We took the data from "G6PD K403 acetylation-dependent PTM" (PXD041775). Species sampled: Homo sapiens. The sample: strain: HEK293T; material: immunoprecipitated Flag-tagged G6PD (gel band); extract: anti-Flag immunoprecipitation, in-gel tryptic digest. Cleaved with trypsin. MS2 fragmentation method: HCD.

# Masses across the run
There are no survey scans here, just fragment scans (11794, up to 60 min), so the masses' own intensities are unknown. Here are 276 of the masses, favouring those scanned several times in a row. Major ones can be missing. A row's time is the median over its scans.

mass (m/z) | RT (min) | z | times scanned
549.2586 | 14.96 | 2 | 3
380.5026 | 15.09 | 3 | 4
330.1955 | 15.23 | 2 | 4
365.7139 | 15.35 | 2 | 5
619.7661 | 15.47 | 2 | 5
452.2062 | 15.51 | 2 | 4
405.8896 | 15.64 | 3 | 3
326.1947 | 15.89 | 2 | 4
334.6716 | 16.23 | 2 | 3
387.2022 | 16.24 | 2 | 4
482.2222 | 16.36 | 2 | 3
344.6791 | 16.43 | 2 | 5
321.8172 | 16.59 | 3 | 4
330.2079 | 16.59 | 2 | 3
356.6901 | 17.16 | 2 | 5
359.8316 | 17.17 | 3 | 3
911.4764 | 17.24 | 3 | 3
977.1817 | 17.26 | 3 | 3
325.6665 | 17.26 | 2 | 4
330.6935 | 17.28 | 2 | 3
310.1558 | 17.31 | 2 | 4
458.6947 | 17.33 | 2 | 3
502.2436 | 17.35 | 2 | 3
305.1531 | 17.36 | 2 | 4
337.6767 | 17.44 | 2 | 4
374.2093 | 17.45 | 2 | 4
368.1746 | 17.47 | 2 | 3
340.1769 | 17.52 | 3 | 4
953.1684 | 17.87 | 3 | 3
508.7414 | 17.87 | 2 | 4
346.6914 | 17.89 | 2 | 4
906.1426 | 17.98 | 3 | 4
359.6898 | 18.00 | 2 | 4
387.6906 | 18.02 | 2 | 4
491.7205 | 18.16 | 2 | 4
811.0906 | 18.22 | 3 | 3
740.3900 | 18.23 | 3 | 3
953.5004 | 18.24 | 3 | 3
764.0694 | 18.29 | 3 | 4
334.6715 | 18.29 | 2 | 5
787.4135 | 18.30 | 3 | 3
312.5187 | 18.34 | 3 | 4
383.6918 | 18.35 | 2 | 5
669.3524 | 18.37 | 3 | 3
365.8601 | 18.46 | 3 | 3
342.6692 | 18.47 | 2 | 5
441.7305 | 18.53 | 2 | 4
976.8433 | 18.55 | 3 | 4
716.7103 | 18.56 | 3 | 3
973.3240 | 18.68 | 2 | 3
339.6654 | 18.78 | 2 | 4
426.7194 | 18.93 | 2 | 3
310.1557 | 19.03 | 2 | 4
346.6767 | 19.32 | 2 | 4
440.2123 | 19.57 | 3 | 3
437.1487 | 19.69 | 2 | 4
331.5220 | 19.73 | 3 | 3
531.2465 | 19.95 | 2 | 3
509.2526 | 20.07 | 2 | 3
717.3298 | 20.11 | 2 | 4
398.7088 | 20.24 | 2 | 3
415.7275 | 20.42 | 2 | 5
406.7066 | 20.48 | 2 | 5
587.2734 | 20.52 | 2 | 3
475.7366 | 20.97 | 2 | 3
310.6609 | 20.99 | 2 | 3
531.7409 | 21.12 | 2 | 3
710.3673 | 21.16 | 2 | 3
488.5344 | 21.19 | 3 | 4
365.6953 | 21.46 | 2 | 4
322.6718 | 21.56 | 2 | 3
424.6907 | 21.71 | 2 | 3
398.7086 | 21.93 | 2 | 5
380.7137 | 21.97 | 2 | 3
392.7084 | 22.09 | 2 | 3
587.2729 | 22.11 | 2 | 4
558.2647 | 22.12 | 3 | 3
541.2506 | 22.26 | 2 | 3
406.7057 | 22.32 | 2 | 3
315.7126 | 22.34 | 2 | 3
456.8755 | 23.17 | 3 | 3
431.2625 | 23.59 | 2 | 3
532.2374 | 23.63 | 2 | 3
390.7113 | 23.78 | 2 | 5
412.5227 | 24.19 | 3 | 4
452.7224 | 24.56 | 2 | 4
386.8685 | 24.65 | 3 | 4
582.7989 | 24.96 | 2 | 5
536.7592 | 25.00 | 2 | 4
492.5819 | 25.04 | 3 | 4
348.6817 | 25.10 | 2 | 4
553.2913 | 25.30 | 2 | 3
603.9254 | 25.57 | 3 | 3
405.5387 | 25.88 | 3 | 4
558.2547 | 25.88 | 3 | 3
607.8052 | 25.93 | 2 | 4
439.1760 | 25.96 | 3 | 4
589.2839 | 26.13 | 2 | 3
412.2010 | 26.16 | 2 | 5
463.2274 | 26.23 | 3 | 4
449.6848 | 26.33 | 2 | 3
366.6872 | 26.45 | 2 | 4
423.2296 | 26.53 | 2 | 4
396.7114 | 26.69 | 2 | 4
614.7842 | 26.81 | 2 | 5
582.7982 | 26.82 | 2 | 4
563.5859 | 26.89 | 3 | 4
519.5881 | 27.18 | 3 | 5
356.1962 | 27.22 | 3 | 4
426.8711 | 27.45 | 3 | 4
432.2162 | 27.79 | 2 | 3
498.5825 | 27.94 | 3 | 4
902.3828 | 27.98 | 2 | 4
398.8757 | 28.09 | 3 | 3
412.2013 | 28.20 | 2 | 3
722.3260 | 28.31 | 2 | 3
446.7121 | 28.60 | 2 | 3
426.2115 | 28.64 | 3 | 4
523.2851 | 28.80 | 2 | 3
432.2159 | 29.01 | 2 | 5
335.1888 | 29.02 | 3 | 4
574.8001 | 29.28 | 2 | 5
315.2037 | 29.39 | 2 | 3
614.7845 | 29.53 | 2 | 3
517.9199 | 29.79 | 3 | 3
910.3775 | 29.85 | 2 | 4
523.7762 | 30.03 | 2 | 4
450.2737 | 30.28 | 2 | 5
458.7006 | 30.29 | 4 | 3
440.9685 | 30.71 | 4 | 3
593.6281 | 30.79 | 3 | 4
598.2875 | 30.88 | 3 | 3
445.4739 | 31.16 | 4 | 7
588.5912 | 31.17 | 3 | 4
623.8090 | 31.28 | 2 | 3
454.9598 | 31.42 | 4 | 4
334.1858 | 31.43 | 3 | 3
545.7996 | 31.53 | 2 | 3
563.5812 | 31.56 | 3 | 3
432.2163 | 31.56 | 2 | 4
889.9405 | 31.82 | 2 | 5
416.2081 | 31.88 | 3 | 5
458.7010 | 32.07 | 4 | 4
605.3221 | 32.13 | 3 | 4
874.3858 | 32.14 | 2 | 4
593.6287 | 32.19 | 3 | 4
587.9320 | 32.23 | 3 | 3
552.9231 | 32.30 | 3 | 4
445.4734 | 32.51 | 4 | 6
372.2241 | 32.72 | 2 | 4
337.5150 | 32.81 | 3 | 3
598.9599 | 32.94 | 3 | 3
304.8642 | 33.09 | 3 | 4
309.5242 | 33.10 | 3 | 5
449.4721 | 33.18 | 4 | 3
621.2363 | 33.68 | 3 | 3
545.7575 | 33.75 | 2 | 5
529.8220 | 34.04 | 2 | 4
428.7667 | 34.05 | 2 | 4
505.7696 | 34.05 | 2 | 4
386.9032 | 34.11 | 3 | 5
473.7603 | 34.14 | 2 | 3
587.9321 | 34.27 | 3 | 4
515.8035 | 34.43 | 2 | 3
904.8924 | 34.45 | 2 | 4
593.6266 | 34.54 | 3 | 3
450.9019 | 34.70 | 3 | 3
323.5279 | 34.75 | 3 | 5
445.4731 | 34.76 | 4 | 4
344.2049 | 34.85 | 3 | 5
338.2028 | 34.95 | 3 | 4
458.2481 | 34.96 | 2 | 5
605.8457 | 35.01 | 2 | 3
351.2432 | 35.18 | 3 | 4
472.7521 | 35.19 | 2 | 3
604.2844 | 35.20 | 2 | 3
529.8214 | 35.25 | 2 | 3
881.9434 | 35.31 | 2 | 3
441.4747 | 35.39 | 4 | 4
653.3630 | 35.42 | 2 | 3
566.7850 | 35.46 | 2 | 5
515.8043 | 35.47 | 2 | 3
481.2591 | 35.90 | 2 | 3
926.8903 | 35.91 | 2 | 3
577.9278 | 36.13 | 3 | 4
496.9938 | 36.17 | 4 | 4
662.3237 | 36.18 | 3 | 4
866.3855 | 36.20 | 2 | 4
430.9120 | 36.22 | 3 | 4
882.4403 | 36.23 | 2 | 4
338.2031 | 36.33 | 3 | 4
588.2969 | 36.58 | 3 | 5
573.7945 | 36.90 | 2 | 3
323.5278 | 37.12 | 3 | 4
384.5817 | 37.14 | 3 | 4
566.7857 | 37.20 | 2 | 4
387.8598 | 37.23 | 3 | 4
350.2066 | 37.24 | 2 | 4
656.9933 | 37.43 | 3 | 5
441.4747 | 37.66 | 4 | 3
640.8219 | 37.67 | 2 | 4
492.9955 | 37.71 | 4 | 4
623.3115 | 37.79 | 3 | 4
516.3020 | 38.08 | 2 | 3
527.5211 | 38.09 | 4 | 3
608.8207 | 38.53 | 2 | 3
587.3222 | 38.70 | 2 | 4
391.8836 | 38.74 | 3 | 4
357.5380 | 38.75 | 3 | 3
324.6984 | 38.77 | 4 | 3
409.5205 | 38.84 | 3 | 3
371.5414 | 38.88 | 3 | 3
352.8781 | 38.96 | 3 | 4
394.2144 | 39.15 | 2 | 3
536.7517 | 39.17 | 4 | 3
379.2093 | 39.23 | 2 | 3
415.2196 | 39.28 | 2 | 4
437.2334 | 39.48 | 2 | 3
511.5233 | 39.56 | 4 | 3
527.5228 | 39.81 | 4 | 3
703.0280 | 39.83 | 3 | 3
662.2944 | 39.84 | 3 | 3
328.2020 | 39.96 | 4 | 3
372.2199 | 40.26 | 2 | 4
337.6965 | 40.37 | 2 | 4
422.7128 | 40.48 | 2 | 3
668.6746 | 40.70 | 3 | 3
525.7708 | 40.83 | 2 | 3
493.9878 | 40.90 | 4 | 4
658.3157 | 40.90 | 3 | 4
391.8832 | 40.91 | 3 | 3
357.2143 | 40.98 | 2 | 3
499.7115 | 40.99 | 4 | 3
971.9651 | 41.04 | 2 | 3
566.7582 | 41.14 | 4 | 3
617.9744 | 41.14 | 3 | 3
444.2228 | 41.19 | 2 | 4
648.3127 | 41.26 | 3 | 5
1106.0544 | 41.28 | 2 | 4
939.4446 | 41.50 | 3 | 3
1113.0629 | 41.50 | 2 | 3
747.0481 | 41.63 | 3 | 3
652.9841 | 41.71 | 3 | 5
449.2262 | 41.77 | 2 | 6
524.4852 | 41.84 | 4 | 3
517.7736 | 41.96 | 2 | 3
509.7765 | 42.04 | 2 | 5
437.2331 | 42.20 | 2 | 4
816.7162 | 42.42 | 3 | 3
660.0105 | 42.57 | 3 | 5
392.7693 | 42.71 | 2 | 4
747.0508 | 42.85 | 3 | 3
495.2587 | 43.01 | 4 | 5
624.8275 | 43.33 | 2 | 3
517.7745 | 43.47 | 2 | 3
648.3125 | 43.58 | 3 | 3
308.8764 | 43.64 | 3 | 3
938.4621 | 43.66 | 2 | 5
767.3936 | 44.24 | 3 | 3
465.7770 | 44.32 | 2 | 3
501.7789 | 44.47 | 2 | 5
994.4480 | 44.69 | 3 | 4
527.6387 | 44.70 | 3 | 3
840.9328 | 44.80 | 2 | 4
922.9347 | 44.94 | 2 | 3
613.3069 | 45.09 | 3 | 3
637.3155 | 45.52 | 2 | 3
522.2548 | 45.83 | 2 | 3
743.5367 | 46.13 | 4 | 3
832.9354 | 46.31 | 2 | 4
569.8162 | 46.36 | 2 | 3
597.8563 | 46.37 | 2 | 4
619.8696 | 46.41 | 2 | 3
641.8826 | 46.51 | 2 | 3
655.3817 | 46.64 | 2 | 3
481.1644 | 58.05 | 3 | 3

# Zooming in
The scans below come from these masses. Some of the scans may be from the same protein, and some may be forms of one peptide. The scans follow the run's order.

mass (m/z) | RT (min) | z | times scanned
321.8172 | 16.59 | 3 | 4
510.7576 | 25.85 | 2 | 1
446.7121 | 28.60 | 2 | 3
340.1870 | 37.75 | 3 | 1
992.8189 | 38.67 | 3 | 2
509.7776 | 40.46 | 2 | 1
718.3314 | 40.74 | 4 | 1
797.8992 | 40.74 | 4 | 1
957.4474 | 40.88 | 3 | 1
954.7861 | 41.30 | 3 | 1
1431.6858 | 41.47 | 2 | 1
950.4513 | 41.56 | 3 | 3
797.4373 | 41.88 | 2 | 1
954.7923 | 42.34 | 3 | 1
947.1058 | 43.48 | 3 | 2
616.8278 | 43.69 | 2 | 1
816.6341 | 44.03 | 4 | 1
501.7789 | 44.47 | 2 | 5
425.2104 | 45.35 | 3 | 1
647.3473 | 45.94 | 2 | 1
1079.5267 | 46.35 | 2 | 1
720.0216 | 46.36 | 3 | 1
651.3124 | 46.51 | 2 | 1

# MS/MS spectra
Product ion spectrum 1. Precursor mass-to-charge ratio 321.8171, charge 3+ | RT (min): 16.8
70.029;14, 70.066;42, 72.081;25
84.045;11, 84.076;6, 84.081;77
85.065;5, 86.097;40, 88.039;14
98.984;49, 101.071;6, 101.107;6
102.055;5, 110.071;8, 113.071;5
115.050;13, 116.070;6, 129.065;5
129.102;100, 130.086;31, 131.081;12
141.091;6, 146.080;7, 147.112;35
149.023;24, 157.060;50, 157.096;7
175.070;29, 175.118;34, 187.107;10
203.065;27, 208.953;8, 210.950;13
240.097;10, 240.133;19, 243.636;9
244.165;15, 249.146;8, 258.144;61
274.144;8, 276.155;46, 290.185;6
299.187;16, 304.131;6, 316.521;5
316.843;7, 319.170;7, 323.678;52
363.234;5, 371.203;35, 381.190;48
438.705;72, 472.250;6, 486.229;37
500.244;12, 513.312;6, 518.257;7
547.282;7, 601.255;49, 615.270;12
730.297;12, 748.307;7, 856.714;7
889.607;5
Annotated peaks:
147.112	y1 +K
276.155	y2 +E
547.282	y4 +RD
274.144	y4(2+)
323.678	y5(2+) +V
381.190	y6(2+) +D
438.705	y7(2+) +D
203.065	b2 +SD
129.102	y1-H2O
130.086	y1-NH3
258.144	y2-H2O
175.070	a2
371.203	int. DVR
486.229	int. DDVR
500.244	int. VRDE
72.081	immonium V
84.045	immonium E-H2O
84.081	immonium K-NH3
88.039	immonium D
101.107	immonium K
102.055	immonium E
Hits:
#1 SDDVRDEK: 99%
From: Glucose-6-phosphate 1-dehydrogenase (G6PD, P11413)

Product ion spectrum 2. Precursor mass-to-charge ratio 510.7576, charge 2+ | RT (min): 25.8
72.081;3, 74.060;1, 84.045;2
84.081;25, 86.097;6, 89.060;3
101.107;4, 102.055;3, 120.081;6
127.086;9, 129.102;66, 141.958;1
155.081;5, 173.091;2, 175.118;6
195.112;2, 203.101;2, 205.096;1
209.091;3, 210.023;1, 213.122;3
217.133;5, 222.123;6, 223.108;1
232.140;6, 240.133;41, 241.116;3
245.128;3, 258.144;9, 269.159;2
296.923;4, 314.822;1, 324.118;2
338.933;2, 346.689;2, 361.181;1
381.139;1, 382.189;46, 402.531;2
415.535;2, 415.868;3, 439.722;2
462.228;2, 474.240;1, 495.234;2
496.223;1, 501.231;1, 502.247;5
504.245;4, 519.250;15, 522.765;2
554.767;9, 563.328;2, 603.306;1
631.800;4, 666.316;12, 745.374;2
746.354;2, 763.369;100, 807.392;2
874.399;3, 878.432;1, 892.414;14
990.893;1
Annotated peaks:
175.118	y1 +R
232.140	y2 +G
361.181	y3 +E
462.228	y4 +T
519.250	y5 +G
666.316	y6 +F
763.369	y7 +P
382.189	y7(2+)
892.414	y8 +E
258.144	b2 +KE
874.399	y8-H2O
240.133	b2-H2O
241.116	b2-NH3
101.107	a1
502.247	prec-NH3(2+)
205.096	int. FG
217.133	int. PF-CO
245.128	int. PF
74.060	immonium T
84.045	immonium E-H2O
84.081	immonium K-NH3
102.055	immonium E
120.081	immonium F
Hits:
#1 KEPFGTEGR: 99%
From: Glucose-6-phosphate 1-dehydrogenase (G6PD, P11413)

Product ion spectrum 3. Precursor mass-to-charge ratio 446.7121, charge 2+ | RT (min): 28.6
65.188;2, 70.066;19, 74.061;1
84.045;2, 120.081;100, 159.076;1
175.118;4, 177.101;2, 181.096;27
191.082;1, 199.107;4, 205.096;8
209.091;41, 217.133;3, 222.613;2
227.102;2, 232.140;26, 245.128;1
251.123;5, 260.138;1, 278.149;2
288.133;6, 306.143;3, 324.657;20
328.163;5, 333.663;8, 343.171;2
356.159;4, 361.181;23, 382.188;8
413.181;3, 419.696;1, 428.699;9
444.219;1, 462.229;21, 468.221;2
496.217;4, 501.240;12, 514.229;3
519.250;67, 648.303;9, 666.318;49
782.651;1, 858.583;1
Compared with scan 2, this peptide measures about 128.09 Da lighter. Shared peaks include scan 2's y1, y2, y3, y4, y5, y6 and y7(2+).
Annotated peaks:
175.118	y1 +R
232.140	y2 +G
361.181	y3 +E
462.229	y4 +T
519.250	y5 +G
666.318	y6 +F
333.663	y6(2+)
382.188	y7(2+) +P
227.102	b2 +EP
343.171	y3-H2O
444.219	y4-H2O
222.613	y4-H2O(2+)
501.240	y5-H2O
251.123	y5-H2O(2+)
648.303	y6-H2O
324.657	y6-H2O(2+)
209.091	b2-H2O
356.159	b3-H2O
413.181	b4-H2O
514.229	b5-H2O
199.107	a2
159.076	int. GT
177.101	int. FG-CO
205.096	int. FG
217.133	int. PF-CO
245.128	int. PF
288.133	int. FGT-H2O
306.143	int. FGT
70.066	immonium P
74.061	immonium T
84.045	immonium E-H2O
120.081	immonium F
Hits:
#1 EPFGTEGR: 99%
From: Glucose-6-phosphate 1-dehydrogenase (G6PD, P11413)

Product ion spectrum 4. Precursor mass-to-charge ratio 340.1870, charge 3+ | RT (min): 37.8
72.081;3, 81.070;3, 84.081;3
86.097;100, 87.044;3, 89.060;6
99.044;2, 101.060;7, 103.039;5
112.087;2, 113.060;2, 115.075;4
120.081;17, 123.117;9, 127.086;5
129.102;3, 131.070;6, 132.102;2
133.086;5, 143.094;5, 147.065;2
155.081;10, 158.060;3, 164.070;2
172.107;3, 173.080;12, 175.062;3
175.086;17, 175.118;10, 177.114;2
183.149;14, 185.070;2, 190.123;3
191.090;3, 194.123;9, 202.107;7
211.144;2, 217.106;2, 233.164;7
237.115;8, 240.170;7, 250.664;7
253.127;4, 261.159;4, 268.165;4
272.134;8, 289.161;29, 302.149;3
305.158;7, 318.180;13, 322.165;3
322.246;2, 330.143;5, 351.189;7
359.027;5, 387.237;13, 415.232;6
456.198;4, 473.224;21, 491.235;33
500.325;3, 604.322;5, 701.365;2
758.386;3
Annotated peaks:
175.118	y1 +R
289.161	y2 +N
491.235	y3 +W[Oxidation]
604.322	y4 +I
701.365	y5 +P
351.189	y5(2+)
758.386	y6 +G
261.159	b2 +IF
318.180	b3 +G
415.232	b4 +P
272.134	y2-NH3
473.224	y3-H2O
233.164	a2
387.237	a4
127.086	int. GP-CO
155.081	int. GP
183.149	int. PI-CO
211.144	int. PI
268.165	int. GPI
302.149	int. FGP
86.097	immonium L/I
112.087	immonium R-NH3
120.081	immonium F
Hits:
#1 IFGPIW[Oxidation]NR: 75%
From: Glucose-6-phosphate 1-dehydrogenase (G6PD, P11413), if the peptide is right

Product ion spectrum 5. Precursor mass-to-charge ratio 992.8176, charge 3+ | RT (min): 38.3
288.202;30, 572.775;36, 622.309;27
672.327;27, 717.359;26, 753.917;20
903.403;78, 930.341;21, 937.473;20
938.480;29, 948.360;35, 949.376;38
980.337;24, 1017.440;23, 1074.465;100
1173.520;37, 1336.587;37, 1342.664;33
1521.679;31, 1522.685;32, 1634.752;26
Annotated peaks:
903.403	y9
1017.440	y10 +N
1074.465	y11 +G
1173.520	y12 +V
1336.587	y13 +Y
1521.679	y15 +GQ
1634.752	y16 +L
717.359	b6
572.775	b10(2+)
622.309	b11(2+) +V
1342.664	b12 +V
1522.685	y15 13C
Hits:
#1 KC[Carbamidomethyl]ISEVQANNVVLGQYVGNPDGEGEATK: 90%
From: Glucose-6-phosphate 1-dehydrogenase (G6PD, P11413)

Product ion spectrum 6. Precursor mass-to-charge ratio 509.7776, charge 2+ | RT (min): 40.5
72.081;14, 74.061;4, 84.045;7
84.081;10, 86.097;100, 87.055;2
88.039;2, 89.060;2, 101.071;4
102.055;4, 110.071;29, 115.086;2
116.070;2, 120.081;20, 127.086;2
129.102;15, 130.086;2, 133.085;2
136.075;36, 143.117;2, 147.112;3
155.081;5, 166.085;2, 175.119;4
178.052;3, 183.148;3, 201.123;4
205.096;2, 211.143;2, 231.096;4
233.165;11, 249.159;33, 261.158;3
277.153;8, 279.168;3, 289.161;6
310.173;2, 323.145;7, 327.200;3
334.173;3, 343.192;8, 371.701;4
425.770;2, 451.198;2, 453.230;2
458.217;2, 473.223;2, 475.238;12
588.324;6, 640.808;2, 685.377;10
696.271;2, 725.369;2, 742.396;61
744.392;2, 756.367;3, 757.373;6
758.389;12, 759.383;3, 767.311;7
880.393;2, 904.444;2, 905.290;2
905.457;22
Annotated peaks: no ion series assigned
Hits: none found

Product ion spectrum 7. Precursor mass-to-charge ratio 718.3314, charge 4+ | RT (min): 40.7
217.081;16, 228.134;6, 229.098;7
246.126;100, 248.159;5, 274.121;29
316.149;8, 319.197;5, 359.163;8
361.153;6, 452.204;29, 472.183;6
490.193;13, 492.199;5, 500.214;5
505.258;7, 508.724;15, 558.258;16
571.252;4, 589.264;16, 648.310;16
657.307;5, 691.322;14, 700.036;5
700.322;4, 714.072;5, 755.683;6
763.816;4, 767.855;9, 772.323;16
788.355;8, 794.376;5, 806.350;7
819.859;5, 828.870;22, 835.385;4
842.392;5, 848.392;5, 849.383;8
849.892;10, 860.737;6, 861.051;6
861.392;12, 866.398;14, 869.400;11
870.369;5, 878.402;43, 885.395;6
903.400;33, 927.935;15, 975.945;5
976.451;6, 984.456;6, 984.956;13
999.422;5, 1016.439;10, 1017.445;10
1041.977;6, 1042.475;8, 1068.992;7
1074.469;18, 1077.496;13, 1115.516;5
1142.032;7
Annotated peaks: no ion series assigned
Hits: not identified

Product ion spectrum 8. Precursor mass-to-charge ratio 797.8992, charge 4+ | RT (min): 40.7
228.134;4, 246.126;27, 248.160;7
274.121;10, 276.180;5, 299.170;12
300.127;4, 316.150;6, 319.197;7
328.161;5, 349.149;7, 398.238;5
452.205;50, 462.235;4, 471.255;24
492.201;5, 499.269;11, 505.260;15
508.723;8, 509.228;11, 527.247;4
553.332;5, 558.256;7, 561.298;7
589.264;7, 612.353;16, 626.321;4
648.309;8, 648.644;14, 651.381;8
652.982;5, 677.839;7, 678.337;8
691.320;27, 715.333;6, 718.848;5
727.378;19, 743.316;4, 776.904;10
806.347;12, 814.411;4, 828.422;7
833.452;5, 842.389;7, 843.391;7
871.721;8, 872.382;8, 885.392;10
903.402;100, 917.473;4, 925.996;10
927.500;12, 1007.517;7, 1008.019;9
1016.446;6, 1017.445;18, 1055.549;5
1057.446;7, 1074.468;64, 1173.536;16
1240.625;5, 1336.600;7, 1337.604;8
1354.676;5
Compared with scan 5, this peptide measures about 212.14 Da heavier. Recurring here: scan 5's y9, y10, y11, y12 and y13.
Annotated peaks:
248.160	y2 +TK
319.197	y3 +A
505.260	y5 +GE
691.320	y7 +GE
806.347	y8 +D
903.402	y9 +P
452.205	y9(2+)
1017.445	y10 +N
509.228	y10(2+)
1074.468	y11 +G
1173.536	y12 +V
1336.600	y13 +Y
885.392	y9-H2O
1057.446	y11-NH3
299.170	b5-NH3(2+)
1240.625	b23-H2O(2+)
228.134	int. VQ
246.126	int. C[Carbamidomethyl]I-CO
274.121	int. C[Carbamidomethyl]I
300.127	int. ANN
316.150	int. SEV
328.161	int. NNV
349.149	int. GQY
398.238	int. VLGQ
462.235	int. LGQY
1337.604	y13 13C
Hits:
#1 VLKC[Carbamidomethyl]ISEVQANNVVLGQYVGNPDGEGEATK: 90%
From: Glucose-6-phosphate 1-dehydrogenase (G6PD, P11413)

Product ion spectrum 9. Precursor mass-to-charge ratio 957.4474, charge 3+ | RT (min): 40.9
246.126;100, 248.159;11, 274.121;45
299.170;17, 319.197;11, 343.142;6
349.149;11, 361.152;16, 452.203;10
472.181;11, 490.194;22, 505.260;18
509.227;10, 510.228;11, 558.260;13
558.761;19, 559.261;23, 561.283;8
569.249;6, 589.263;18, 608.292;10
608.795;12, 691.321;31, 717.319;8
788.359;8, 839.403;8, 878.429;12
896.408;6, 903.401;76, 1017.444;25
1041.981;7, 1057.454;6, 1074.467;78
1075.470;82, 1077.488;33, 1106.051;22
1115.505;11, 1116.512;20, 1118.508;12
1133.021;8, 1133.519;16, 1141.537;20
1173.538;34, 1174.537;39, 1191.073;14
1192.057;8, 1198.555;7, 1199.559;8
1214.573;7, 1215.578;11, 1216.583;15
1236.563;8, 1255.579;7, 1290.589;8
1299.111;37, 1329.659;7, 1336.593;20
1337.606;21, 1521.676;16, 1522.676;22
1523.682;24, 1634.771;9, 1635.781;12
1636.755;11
Annotated peaks: no ion series assigned
Hits: unassigned

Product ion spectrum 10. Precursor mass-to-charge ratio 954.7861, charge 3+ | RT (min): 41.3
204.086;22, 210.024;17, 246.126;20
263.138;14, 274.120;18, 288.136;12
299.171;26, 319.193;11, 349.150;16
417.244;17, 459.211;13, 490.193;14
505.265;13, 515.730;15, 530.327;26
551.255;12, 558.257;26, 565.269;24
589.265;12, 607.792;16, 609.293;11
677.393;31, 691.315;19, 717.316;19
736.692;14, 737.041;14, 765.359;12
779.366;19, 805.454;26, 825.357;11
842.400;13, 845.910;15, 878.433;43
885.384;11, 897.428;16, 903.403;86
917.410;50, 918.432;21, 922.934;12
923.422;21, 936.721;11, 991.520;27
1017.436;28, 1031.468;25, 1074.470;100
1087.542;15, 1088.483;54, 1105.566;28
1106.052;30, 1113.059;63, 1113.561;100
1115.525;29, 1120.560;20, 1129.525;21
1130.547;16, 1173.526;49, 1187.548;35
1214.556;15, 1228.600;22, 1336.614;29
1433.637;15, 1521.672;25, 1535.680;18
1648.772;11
Annotated peaks: no ion series assigned
Hits: unidentified

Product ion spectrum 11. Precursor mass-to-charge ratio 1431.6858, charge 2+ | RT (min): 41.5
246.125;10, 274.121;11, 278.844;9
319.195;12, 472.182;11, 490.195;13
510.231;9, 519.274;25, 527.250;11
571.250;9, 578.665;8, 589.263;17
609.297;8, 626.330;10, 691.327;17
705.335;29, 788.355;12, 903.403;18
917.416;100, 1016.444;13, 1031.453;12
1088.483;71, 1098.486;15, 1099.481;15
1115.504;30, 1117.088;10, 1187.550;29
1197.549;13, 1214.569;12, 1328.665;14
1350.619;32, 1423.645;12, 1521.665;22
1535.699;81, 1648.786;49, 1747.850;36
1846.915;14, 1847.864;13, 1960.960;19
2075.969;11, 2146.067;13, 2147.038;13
Annotated peaks:
319.195	y3 +ATK
519.274	y5 +GE[Methyl]
705.335	y7 +GE
917.416	y9 +PD
1031.453	y10 +N
1088.483	y11 +G
1187.550	y12 +V
1350.619	y13 +Y
1535.699	y15 +GQ
1648.786	y16 +L
1747.850	y17 +V
1846.915	y18 +V
1960.960	y19 +N
2146.067	y21 +AN
274.121	b2 +C[Carbamidomethyl]I
490.195	b4 +SE
589.263	b5 +V
788.355	b7 +QA
1016.444	b9 +NN
1115.504	b10 +V
1214.569	b11 +V
472.182	b4-H2O
571.250	b5-H2O
1098.486	b10-NH3
1197.549	b11-NH3
246.125	a2
1099.481	b10-NH3 13C
Hits:
#1 C[Carbamidomethyl]ISEVQANNVVLGQYVGNPDGEGE[Methyl]ATK: 85%
From: Glucose-6-phosphate 1-dehydrogenase (G6PD, P11413)

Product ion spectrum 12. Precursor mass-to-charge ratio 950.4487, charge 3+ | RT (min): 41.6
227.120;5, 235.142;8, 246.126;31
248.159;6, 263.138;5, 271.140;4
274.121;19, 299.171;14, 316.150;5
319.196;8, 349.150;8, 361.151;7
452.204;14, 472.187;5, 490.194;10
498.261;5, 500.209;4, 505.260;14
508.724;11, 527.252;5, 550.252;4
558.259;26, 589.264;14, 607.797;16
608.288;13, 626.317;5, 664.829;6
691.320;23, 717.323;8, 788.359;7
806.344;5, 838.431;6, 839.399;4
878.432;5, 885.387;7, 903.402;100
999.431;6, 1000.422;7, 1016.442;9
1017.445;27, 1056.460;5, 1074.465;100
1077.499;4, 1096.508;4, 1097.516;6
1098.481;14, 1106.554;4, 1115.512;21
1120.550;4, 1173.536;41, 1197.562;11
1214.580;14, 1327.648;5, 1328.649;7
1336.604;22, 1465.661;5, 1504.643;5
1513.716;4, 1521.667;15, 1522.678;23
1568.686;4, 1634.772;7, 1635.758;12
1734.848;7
Annotated peaks:
248.159	y2 +TK
319.196	y3 +A
505.260	y5 +GE
691.320	y7 +GE
806.344	y8 +D
903.402	y9 +P
452.204	y9(2+)
1017.445	y10 +N
1074.465	y11 +G
1173.536	y12 +V
1336.604	y13 +Y
1521.667	y15 +GQ
1634.772	y16 +L
274.121	b2 +C[Carbamidomethyl]I
361.151	b3 +S
490.194	b4 +E
589.264	b5 +V
717.323	b6 +Q
788.359	b7 +A
1016.442	b9 +NN
1115.512	b10 +V
1214.580	b11 +V
1000.422	y10-NH3
1056.460	y11-H2O
1504.643	y15-NH3
472.187	b4-H2O
1098.481	b10-NH3
1197.562	b11-NH3
246.126	a2
235.142	int. YV-CO
263.138	int. YV
271.140	int. VGN
299.171	int. VQA
316.150	int. SEV
349.150	int. GQY
1522.678	y15 13C
Hits:
#1 C[Carbamidomethyl]ISEVQANNVVLGQYVGNPDGEGEATK via the M+1 peak: 60%
#2 C[Carbamidomethyl]ISEVQANNVVLGQ[Deamidated]YVGNPDGEGEATK: 20%
A deamidated peptide is hard to tell from a heavier isotope of the unmodified one.
From: Glucose-6-phosphate 1-dehydrogenase (G6PD, P11413), if the peptide is right

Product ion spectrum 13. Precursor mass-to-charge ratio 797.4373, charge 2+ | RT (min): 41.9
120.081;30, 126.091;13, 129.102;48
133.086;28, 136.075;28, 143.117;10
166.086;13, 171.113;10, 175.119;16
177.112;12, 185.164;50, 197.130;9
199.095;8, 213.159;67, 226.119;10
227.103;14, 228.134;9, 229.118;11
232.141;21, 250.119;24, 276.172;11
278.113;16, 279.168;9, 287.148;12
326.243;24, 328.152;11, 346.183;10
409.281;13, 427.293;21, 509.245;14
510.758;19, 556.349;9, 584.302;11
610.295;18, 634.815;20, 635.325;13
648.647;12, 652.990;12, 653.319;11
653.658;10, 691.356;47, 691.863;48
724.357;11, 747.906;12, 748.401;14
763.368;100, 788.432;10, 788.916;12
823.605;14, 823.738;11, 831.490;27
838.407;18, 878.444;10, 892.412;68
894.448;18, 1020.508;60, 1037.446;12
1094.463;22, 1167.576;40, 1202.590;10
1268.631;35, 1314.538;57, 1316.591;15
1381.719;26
Compared with scan 2, the neutral mass is about 573.36 Da heavier. Shared peaks include that scan's y1, y2, y7 and y8. Shifted by that mass: scan 2's b2 to 831.490 (b7 here).
Annotated peaks:
175.119	y1 +R
232.141	y2 +G
763.368	y7
892.412	y8 +E
1020.508	y9 +K
510.758	y9(2+)
1167.576	y10 +F
1268.631	y11 +T
634.815	y11(2+)
1381.719	y12 +L
691.356	y12(2+)
747.906	y13(2+) +I
213.159	b2 +VI
326.243	b3 +L
427.293	b4 +T
831.490	b7 +FKE
409.281	b4-H2O
556.349	b5-H2O
185.164	a2
788.432	prec-H2O(2+)
788.916	prec-NH3(2+)
227.103	int. EP
276.172	int. FK
120.081	immonium F
691.863	y12(2+) 13C
Hits:
#1 VILTFKEPFGTEGR: 99%
From: Glucose-6-phosphate 1-dehydrogenase (G6PD, P11413)

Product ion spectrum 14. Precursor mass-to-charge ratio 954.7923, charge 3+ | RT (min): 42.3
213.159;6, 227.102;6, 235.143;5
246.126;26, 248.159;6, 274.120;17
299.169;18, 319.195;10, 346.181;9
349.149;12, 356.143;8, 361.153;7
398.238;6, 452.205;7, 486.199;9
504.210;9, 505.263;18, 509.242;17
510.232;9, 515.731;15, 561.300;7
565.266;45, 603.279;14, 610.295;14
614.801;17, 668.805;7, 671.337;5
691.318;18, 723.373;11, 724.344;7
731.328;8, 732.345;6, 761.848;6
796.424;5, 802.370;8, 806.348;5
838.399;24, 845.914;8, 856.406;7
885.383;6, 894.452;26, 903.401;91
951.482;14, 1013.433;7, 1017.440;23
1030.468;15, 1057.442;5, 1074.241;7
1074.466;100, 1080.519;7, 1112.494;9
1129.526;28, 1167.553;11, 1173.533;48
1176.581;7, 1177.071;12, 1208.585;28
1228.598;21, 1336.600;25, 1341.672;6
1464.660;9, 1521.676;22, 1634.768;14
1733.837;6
Compared with scan 5, this peptide measures about 114.08 Da lighter. Shared peaks include that scan's y9, y10, y11, y12, y13, y15 and y16. Shifted by that mass: that scan's b6 to 603.279 (b5 here), b12 to 1228.598 (b11 here).
Annotated peaks:
248.159	y2 +TK
319.195	y3 +A
505.263	y5 +GE
691.318	y7 +GE
806.348	y8 +D
903.401	y9 +P
452.205	y9(2+)
1017.440	y10 +N
1074.466	y11 +G
1173.533	y12 +V
1336.600	y13 +Y
668.805	y13(2+)
1464.660	y14 +Q
1521.676	y15 +G
1634.768	y16 +L
1733.837	y17 +V
274.120	b2 +C[Carbamidomethyl]I
361.153	b3 +S
504.210	b4 +E[Methyl]
603.279	b5 +V
731.328	b6 +Q
802.370	b7 +A
1030.468	b9 +NN
1129.526	b10 +V
1228.598	b11 +V
1341.672	b12 +L
885.383	y9-H2O
1057.442	y11-NH3
486.199	b4-H2O
1013.433	b9-NH3
1112.494	b10-NH3
246.126	a2
213.159	int. VL
299.169	int. VQA
349.149	int. GQY
398.238	int. VLGQ
Hits:
#1 C[Carbamidomethyl]ISE[Methyl]VQANNVVLGQYVGNPDGEGEATK: 90%
From: Glucose-6-phosphate 1-dehydrogenase (G6PD, P11413)

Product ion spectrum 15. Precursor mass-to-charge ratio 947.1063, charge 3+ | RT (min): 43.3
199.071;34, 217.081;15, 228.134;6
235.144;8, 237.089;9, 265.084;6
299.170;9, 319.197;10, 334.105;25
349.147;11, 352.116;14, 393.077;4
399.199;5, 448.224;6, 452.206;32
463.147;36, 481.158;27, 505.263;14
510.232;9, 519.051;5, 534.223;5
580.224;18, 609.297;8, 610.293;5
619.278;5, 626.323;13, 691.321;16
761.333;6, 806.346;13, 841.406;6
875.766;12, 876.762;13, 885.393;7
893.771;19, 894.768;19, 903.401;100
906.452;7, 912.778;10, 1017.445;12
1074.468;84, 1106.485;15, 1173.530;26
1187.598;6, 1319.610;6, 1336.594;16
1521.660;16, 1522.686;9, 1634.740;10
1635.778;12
Against scan 14, the neutral mass is about 23.06 Da lighter. The peaks in common include scan 14's y9, y9(2+), y10, y11, y12, y13, y15 and y16. Moved by the same mass: that scan's b4 to 481.158, b5 to 580.224, b10 to 1106.485.
Annotated peaks:
319.197	y3 +ATK
505.263	y5 +GE
691.321	y7 +GE
806.346	y8 +D
903.401	y9 +P
452.206	y9(2+)
1017.445	y10 +N
1074.468	y11 +G
1173.530	y12 +V
1336.594	y13 +Y
1521.660	y15 +GQ
761.333	y15(2+)
1634.740	y16 +L
265.084	b2 +C[Trioxidation]I
352.116	b3 +S
481.158	b4 +E
580.224	b5 +V
1106.485	b10
885.393	y9-H2O
334.105	b3-H2O
463.147	b4-H2O
237.089	a2
199.071	int. SE-H2O
217.081	int. SE
228.134	int. VQ
299.170	int. VQA
349.147	int. GQY
399.199	int. ANNV
Hits:
#1 C[Trioxidation]ISEVQANNVVLGQYVGNPDGEGEATK: 90%
From: Glucose-6-phosphate 1-dehydrogenase (G6PD, P11413)

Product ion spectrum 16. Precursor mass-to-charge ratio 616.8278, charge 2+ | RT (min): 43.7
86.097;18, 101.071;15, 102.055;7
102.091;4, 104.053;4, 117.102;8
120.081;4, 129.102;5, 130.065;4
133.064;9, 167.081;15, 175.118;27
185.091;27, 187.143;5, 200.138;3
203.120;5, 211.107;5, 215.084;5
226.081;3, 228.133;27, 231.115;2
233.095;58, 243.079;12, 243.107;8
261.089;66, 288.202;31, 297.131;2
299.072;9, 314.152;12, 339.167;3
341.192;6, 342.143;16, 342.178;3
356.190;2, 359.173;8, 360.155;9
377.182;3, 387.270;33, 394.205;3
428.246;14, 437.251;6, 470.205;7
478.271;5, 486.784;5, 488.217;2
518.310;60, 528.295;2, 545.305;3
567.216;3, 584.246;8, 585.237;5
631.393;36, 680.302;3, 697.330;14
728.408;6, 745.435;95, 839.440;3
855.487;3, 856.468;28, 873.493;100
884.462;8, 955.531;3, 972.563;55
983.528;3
Annotated peaks:
175.118	y1 +R
288.202	y2 +L
387.270	y3 +V
518.310	y4 +M
631.393	y5 +L
745.435	y6 +N
873.493	y7 +Q
437.251	y7(2+)
972.563	y8 +V
486.784	y8(2+)
261.089	b2 +EM
360.155	b3 +V
488.217	b4 +Q
728.408	y6-NH3
856.468	y7-NH3
955.531	y8-NH3
478.271	y8-NH3(2+)
243.079	b2-H2O
342.143	b3-H2O
470.205	b4-H2O
584.246	b5-H2O
585.237	b5-NH3
697.330	b6-H2O
102.055	a1
233.095	a2
200.138	int. VQ-CO
203.120	int. MV-CO
228.133	int. VQ
231.115	int. MV
243.107	int. QN
342.178	int. VQN
356.190	int. QNL
359.173	int. MVQ
86.097	immonium L/I
101.071	immonium Q
104.053	immonium M
Hits:
#1 EMVQNLMVLR: 99%
From: Glucose-6-phosphate 1-dehydrogenase (G6PD, P11413)

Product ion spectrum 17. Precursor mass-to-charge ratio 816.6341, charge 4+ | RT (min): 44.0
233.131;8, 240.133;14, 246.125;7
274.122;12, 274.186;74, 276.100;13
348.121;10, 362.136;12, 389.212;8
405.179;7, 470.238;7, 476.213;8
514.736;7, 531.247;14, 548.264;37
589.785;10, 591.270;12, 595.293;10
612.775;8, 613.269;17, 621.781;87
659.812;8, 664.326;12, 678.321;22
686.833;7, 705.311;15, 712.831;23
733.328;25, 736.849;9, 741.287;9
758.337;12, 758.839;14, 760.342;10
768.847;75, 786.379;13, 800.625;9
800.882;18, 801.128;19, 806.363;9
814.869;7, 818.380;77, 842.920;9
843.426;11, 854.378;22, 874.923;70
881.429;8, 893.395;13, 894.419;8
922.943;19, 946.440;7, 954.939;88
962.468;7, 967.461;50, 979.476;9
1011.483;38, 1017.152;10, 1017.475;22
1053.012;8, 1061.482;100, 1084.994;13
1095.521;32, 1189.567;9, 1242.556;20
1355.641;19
Annotated peaks:
274.186	y2 +VR
389.212	y3 +D
591.270	y5 +SD
705.311	y6 +N
806.363	y7 +T
893.395	y8 +S
1061.482	y10 +PA
531.247	y10(2+)
1189.567	y11 +K
595.293	y11(2+)
659.812	y12(2+) +E
733.328	y13(2+) +M[Oxidation]
768.847	y14(2+) +A
818.380	y15(2+) +V
874.923	y16(2+) +L
954.939	y17(2+) +C[Carbamidomethyl]
1011.483	y18(2+) +L
1017.152	y26(3+)
1242.556	b10
621.781	b10(2+)
1355.641	b11 +L
678.321	b11(2+)
758.337	b12(2+) +C[Carbamidomethyl]
736.849	y14-CH4SO(2+)
760.342	y14-NH3(2+)
786.379	y15-CH4SO(2+)
842.920	y16-CH4SO(2+)
922.943	y17-CH4SO(2+)
979.476	y18-CH4SO(2+)
612.775	b10-H2O(2+)
613.269	b10-NH3(2+)
246.125	int. LC[Carbamidomethyl]-CO
274.122	int. LC[Carbamidomethyl]
348.121	int. AM[Oxidation]E
405.179	int. LQM[Dioxidation]
476.213	int. AM[Oxidation]EK
758.839	b12(2+) 13C
843.426	y16-CH4SO(2+) 13C
Hits:
#1 DVMQNHLLQM[Dioxidation]LC[Carbamidomethyl]LVAM[Oxidation]EKPASTNSDDVR: 45%
#2 DVM[Dioxidation]QNHLLQMLC[Carbamidomethyl]LVAM[Oxidation]EKPASTNSDDVR: 40%
The site of the modification is ambiguous.
From: Glucose-6-phosphate 1-dehydrogenase (G6PD, P11413), if the peptide is right

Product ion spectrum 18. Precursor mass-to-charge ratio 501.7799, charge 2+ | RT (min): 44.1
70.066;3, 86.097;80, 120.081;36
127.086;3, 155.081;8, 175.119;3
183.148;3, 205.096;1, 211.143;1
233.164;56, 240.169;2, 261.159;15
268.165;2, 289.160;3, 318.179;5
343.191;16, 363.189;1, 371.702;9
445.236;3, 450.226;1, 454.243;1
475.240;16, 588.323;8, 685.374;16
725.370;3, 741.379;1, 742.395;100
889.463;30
Annotated peaks:
175.119	y1 +R
289.160	y2 +N
475.240	y3 +W
588.323	y4 +I
685.374	y5 +P
343.191	y5(2+)
742.395	y6 +G
371.702	y6(2+)
889.463	y7 +F
445.236	y7(2+)
261.159	b2 +IF
318.179	b3 +G
725.370	y6-NH3
363.189	y6-NH3(2+)
233.164	a2
127.086	int. GP-CO
155.081	int. GP
183.148	int. PI-CO
205.096	int. FG
211.143	int. PI
268.165	int. GPI
454.243	int. GPIW
70.066	immonium P
86.097	immonium L/I
120.081	immonium F
Hits:
#1 IFGPIWNR: 99%
From: Glucose-6-phosphate 1-dehydrogenase (G6PD, P11413)

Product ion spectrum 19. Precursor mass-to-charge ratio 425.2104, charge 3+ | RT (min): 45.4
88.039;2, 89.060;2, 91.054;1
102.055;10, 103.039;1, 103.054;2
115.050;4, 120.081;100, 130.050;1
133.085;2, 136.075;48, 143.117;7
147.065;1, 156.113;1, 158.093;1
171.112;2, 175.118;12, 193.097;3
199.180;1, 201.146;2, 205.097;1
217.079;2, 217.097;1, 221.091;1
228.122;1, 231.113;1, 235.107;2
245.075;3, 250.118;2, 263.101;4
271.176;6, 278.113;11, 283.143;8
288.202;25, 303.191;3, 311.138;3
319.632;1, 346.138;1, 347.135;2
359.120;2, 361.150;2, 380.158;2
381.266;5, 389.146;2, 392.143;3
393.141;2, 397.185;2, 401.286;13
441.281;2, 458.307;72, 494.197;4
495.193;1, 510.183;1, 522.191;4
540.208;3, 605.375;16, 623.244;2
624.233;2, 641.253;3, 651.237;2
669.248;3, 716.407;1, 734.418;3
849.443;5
Annotated peaks:
175.118	y1 +R
288.202	y2 +I
401.286	y3 +I
201.146	y3(2+)
458.307	y4 +G
605.375	y5 +F
303.191	y5(2+)
734.418	y6 +E
849.443	y7 +D
115.050	b2 +GG
278.113	b3 +Y
540.208	b5 +FD
669.248	b6 +E
158.093	y1-NH3
271.176	y2-NH3
441.281	y4-NH3
716.407	y6-H2O
522.191	b5-H2O
651.237	b6-H2O
250.118	a3
641.253	a6
143.117	int. GI-CO
171.112	int. GI
193.097	int. GY-CO
205.097	int. FG
217.079	int. DE-CO
221.091	int. GY
235.107	int. FD-CO
245.075	int. DE
263.101	int. FD
283.143	int. YF-CO
311.138	int. YF
392.143	int. FDE
88.039	immonium D
102.055	immonium E
120.081	immonium F
136.075	immonium Y
Hits:
#1 GGYFDEFGIIR: 99%
From: Glucose-6-phosphate 1-dehydrogenase (G6PD, P11413)

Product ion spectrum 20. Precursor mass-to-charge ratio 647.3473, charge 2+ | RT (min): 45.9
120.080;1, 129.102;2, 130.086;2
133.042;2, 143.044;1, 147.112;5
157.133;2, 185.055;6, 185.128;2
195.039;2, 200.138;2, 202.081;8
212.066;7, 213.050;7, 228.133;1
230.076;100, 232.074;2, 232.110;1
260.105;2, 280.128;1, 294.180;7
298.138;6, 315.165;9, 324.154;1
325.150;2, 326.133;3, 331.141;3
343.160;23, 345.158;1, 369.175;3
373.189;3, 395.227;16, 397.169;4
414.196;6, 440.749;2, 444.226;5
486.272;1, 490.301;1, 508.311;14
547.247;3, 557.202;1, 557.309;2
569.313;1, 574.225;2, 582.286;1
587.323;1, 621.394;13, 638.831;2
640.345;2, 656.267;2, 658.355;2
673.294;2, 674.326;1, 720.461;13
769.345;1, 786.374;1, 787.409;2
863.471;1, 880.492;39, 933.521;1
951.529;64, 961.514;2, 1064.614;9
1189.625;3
Annotated peaks:
147.112	y1 +K
294.180	y2 +F
395.227	y3 +T
508.311	y4 +L
621.394	y5 +I
720.461	y6 +V
880.492	y7 +C[Carbamidomethyl]
440.749	y7(2+)
951.529	y8 +A
1064.614	y9 +I
230.076	b2 +DN
343.160	b3 +I
414.196	b4 +A
574.225	b5 +C[Carbamidomethyl]
673.294	b6 +V
786.374	b7 +I
129.102	y1-H2O
130.086	y1-NH3
490.301	y4-H2O
863.471	y7-NH3
933.521	y8-H2O
212.066	b2-H2O
213.050	b2-NH3
325.150	b3-H2O
326.133	b3-NH3
397.169	b4-NH3
557.202	b5-NH3
656.267	b6-NH3
769.345	b7-NH3
202.081	a2
315.165	a3
638.831	prec-NH3(2+)
157.133	int. IA-CO
185.128	int. IA
200.138	int. NI-CO
228.133	int. NI
232.074	int. AC[Carbamidomethyl]
232.110	int. C[Carbamidomethyl]V-CO
260.105	int. C[Carbamidomethyl]V
331.141	int. AC[Carbamidomethyl]V
345.158	int. IAC[Carbamidomethyl]
373.189	int. C[Carbamidomethyl]VI
444.226	int. IAC[Carbamidomethyl]V
486.272	int. C[Carbamidomethyl]VIL
120.080	immonium F
133.042	immonium C(cam)
Hits:
#1 DNIAC[Carbamidomethyl]VILTFK: 99%
From: Glucose-6-phosphate 1-dehydrogenase (G6PD, P11413)

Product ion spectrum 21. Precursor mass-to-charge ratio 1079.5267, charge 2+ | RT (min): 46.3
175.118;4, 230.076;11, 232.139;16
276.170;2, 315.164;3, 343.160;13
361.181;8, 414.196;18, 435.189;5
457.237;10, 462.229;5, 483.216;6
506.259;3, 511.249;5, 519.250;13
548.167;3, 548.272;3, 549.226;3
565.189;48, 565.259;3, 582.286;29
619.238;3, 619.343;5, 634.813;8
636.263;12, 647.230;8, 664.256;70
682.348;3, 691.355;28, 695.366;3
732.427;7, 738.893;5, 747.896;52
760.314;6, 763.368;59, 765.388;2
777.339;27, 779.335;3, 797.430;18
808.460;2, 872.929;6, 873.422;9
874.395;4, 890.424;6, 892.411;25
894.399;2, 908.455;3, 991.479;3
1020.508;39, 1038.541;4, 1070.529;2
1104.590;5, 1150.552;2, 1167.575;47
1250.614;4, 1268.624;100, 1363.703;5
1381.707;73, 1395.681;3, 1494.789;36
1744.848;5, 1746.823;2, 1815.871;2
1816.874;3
Compared with scan 13, the neutral mass is about 564.18 Da heavier. Shared peaks include scan 13's y8, y9, y10, y11, y11(2+), y12, y12(2+) and y13(2+). Shifted by that mass: that scan's b2 to 777.339 (b7 here), b3 to 890.424 (b8 here), b4 to 991.479 (b9 here), b7 to 1395.681 (b12 here).
Annotated peaks:
175.118	y1 +R
232.139	y2 +G
361.181	y3 +E
462.229	y4 +T
519.250	y5 +G
763.368	y7 +PF
892.411	y8 +E
1020.508	y9 +K
1167.575	y10 +F
1268.624	y11 +T
634.813	y11(2+)
1381.707	y12 +L
691.355	y12(2+)
1494.789	y13 +I
747.896	y13(2+)
797.430	y14(2+) +V
1744.848	y15 +C[Trioxidation]
872.929	y15(2+)
1815.871	y16 +A
908.455	y16(2+)
230.076	b2 +DN
343.160	b3 +I
414.196	b4 +A
565.189	b5 +C[Trioxidation]
664.256	b6 +V
777.339	b7 +I
890.424	b8 +L
991.479	b9 +T
1395.681	b12 +FKE
874.395	y8-H2O
1150.552	y10-NH3
1250.614	y11-H2O
1363.703	y12-H2O
682.348	y12-H2O(2+)
738.893	y13-H2O(2+)
548.167	b5-NH3
647.230	b6-NH3
760.314	b7-NH3
315.164	a3
636.263	a6
276.170	int. FK
435.189	int. IAC[Trioxidation]V
506.259	int. TFKE
873.422	y15(2+) 13C
1816.874	y16 13C
Hits:
#1 DNIAC[Trioxidation]VILTFKEPFGTEGR: 90%
From: Glucose-6-phosphate 1-dehydrogenase (G6PD, P11413)

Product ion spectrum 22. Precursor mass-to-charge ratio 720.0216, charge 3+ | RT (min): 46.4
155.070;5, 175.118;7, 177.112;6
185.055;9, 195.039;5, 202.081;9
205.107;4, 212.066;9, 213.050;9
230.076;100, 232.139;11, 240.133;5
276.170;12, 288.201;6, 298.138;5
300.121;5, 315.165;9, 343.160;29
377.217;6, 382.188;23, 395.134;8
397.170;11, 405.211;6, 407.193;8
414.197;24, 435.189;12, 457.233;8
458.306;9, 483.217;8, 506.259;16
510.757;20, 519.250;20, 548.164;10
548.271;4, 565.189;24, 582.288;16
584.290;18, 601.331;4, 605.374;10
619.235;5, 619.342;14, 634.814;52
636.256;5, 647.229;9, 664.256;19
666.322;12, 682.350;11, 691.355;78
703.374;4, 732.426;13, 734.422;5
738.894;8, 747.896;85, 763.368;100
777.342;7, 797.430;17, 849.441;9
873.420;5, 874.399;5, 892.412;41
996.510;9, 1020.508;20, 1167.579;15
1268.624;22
The same neutral mass as scan 21, in a different charge state and at about the same time. The peaks in common include that scan's y8, y9, y10, y11, y11(2+), y12(2+), y13(2+) and y14(2+).
Annotated peaks:
175.118	y1 +R
232.139	y2 +G
519.250	y5 +GTE
666.322	y6 +F
763.368	y7 +P
382.188	y7(2+)
892.412	y8 +E
1020.508	y9 +K
510.757	y9(2+)
1167.579	y10 +F
584.290	y10(2+)
1268.624	y11 +T
634.814	y11(2+)
691.355	y12(2+) +L
747.896	y13(2+) +I
797.430	y14(2+) +V
230.076	b2 +DN
343.160	b3 +I
414.197	b4 +A
565.189	b5 +C[Trioxidation]
664.256	b6 +V
777.342	b7 +I
874.399	y8-H2O
682.350	y12-H2O(2+)
738.894	y13-H2O(2+)
212.066	b2-H2O
213.050	b2-NH3
397.170	b4-NH3
548.164	b5-NH3
647.229	b6-NH3
202.081	a2
315.165	a3
276.170	int. FK
377.217	int. TFK
405.211	int. FKE
435.189	int. IAC[Trioxidation]V
506.259	int. TFKE
Hits:
#1 DNIAC[Trioxidation]VILTFKEPFGTEGR: 90%
From: Glucose-6-phosphate 1-dehydrogenase (G6PD, P11413)

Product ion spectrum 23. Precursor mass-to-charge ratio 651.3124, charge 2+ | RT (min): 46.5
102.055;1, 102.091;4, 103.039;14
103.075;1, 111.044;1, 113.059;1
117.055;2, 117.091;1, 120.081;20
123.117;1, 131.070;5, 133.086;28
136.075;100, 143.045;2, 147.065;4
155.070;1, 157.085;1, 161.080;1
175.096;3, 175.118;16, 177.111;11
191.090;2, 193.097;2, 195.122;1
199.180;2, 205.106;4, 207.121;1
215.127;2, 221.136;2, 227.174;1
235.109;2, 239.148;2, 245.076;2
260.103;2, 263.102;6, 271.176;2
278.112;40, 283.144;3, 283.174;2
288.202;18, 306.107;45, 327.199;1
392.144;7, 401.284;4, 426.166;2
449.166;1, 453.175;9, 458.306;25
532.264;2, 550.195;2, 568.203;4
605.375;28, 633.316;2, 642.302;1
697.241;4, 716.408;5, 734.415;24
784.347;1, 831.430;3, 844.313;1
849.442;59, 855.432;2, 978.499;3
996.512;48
Against scan 19, this peptide measures about 28.00 Da heavier. The peaks in common include that scan's y1, y2, y3, y4, y5, y6 and y7. Moved by the same mass: that scan's b3 to 306.107, b5 to 568.203, b6 to 697.241.
Annotated peaks:
175.118	y1 +R
288.202	y2 +I
401.284	y3 +I
458.306	y4 +G
605.375	y5 +F
734.415	y6 +E
849.442	y7 +D
996.512	y8 +F
143.045	b2 +[Formyl]-GG
306.107	b3 +Y
453.175	b4 +F
568.203	b5 +D
697.241	b6 +E
844.313	b7 +F
271.176	y2-NH3
716.408	y6-H2O
831.430	y7-H2O
978.499	y8-H2O
550.195	b5-H2O
278.112	a3
642.302	prec-H2O(2+)
199.180	int. II-CO
227.174	int. II
245.076	int. DE
263.102	int. FD
392.144	int. FDE
426.166	int. YFD
449.166	int. DEFG
102.055	immonium E
120.081	immonium F
136.075	immonium Y
Hits:
#1 [Formyl]-GGYFDEFGIIR: 90%
From: Glucose-6-phosphate 1-dehydrogenase (G6PD, P11413)

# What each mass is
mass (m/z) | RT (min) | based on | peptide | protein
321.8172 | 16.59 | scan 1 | SDDVRDEK | G6PD
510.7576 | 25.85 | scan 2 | KEPFGTEGR | G6PD
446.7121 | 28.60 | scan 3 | EPFGTEGR | G6PD
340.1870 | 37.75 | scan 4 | IFGPIW[Oxidation]NR (uncertain) | G6PD, if the peptide is right
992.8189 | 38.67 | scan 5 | KC[Carbamidomethyl]ISEVQANNVVLGQYVGNPDGEGEATK | G6PD
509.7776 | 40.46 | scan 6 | unassigned | -
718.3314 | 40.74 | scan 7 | unassigned | -
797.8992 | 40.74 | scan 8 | VLKC[Carbamidomethyl]ISEVQANNVVLGQYVGNPDGEGEATK | G6PD
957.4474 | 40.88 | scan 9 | unassigned | -
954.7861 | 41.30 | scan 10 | unassigned | -
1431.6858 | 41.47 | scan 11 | C[Carbamidomethyl]ISEVQANNVVLGQYVGNPDGEGE[Methyl]ATK | G6PD
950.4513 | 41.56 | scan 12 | C[Carbamidomethyl]ISEVQANNVVLGQYVGNPDGEGEATK via the M+1 peak (uncertain) | G6PD, if the peptide is right
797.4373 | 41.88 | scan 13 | VILTFKEPFGTEGR | G6PD
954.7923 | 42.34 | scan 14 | C[Carbamidomethyl]ISE[Methyl]VQANNVVLGQYVGNPDGEGEATK | G6PD
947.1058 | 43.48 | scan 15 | C[Trioxidation]ISEVQANNVVLGQYVGNPDGEGEATK | G6PD
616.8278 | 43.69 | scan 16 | EMVQNLMVLR | G6PD
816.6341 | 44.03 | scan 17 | DVMQNHLLQM[Dioxidation]LC[Carbamidomethyl]LVAM[Oxidation]EKPASTNSDDVR (only a guess) | G6PD, if the peptide is right
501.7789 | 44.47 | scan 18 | IFGPIWNR | G6PD
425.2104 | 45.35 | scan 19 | GGYFDEFGIIR | G6PD
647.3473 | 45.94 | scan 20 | DNIAC[Carbamidomethyl]VILTFK | G6PD
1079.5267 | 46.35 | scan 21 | DNIAC[Trioxidation]VILTFKEPFGTEGR | G6PD
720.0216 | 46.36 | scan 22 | DNIAC[Trioxidation]VILTFKEPFGTEGR | G6PD
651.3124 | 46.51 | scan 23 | [Formyl]-GGYFDEFGIIR | G6PD

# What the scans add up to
- Scans 1, 2, 3, 5, 8, 11, 13, 14, 15, 16, 18, 19, 20, 21, 22 and 23: 12 peptides of Glucose-6-phosphate 1-dehydrogenase (G6PD, P11413). These scans cover residues 206-215, 220-257, 281-288 and 291-320 of its 515 residues. Scans 4, 12 and 17 may belong here too.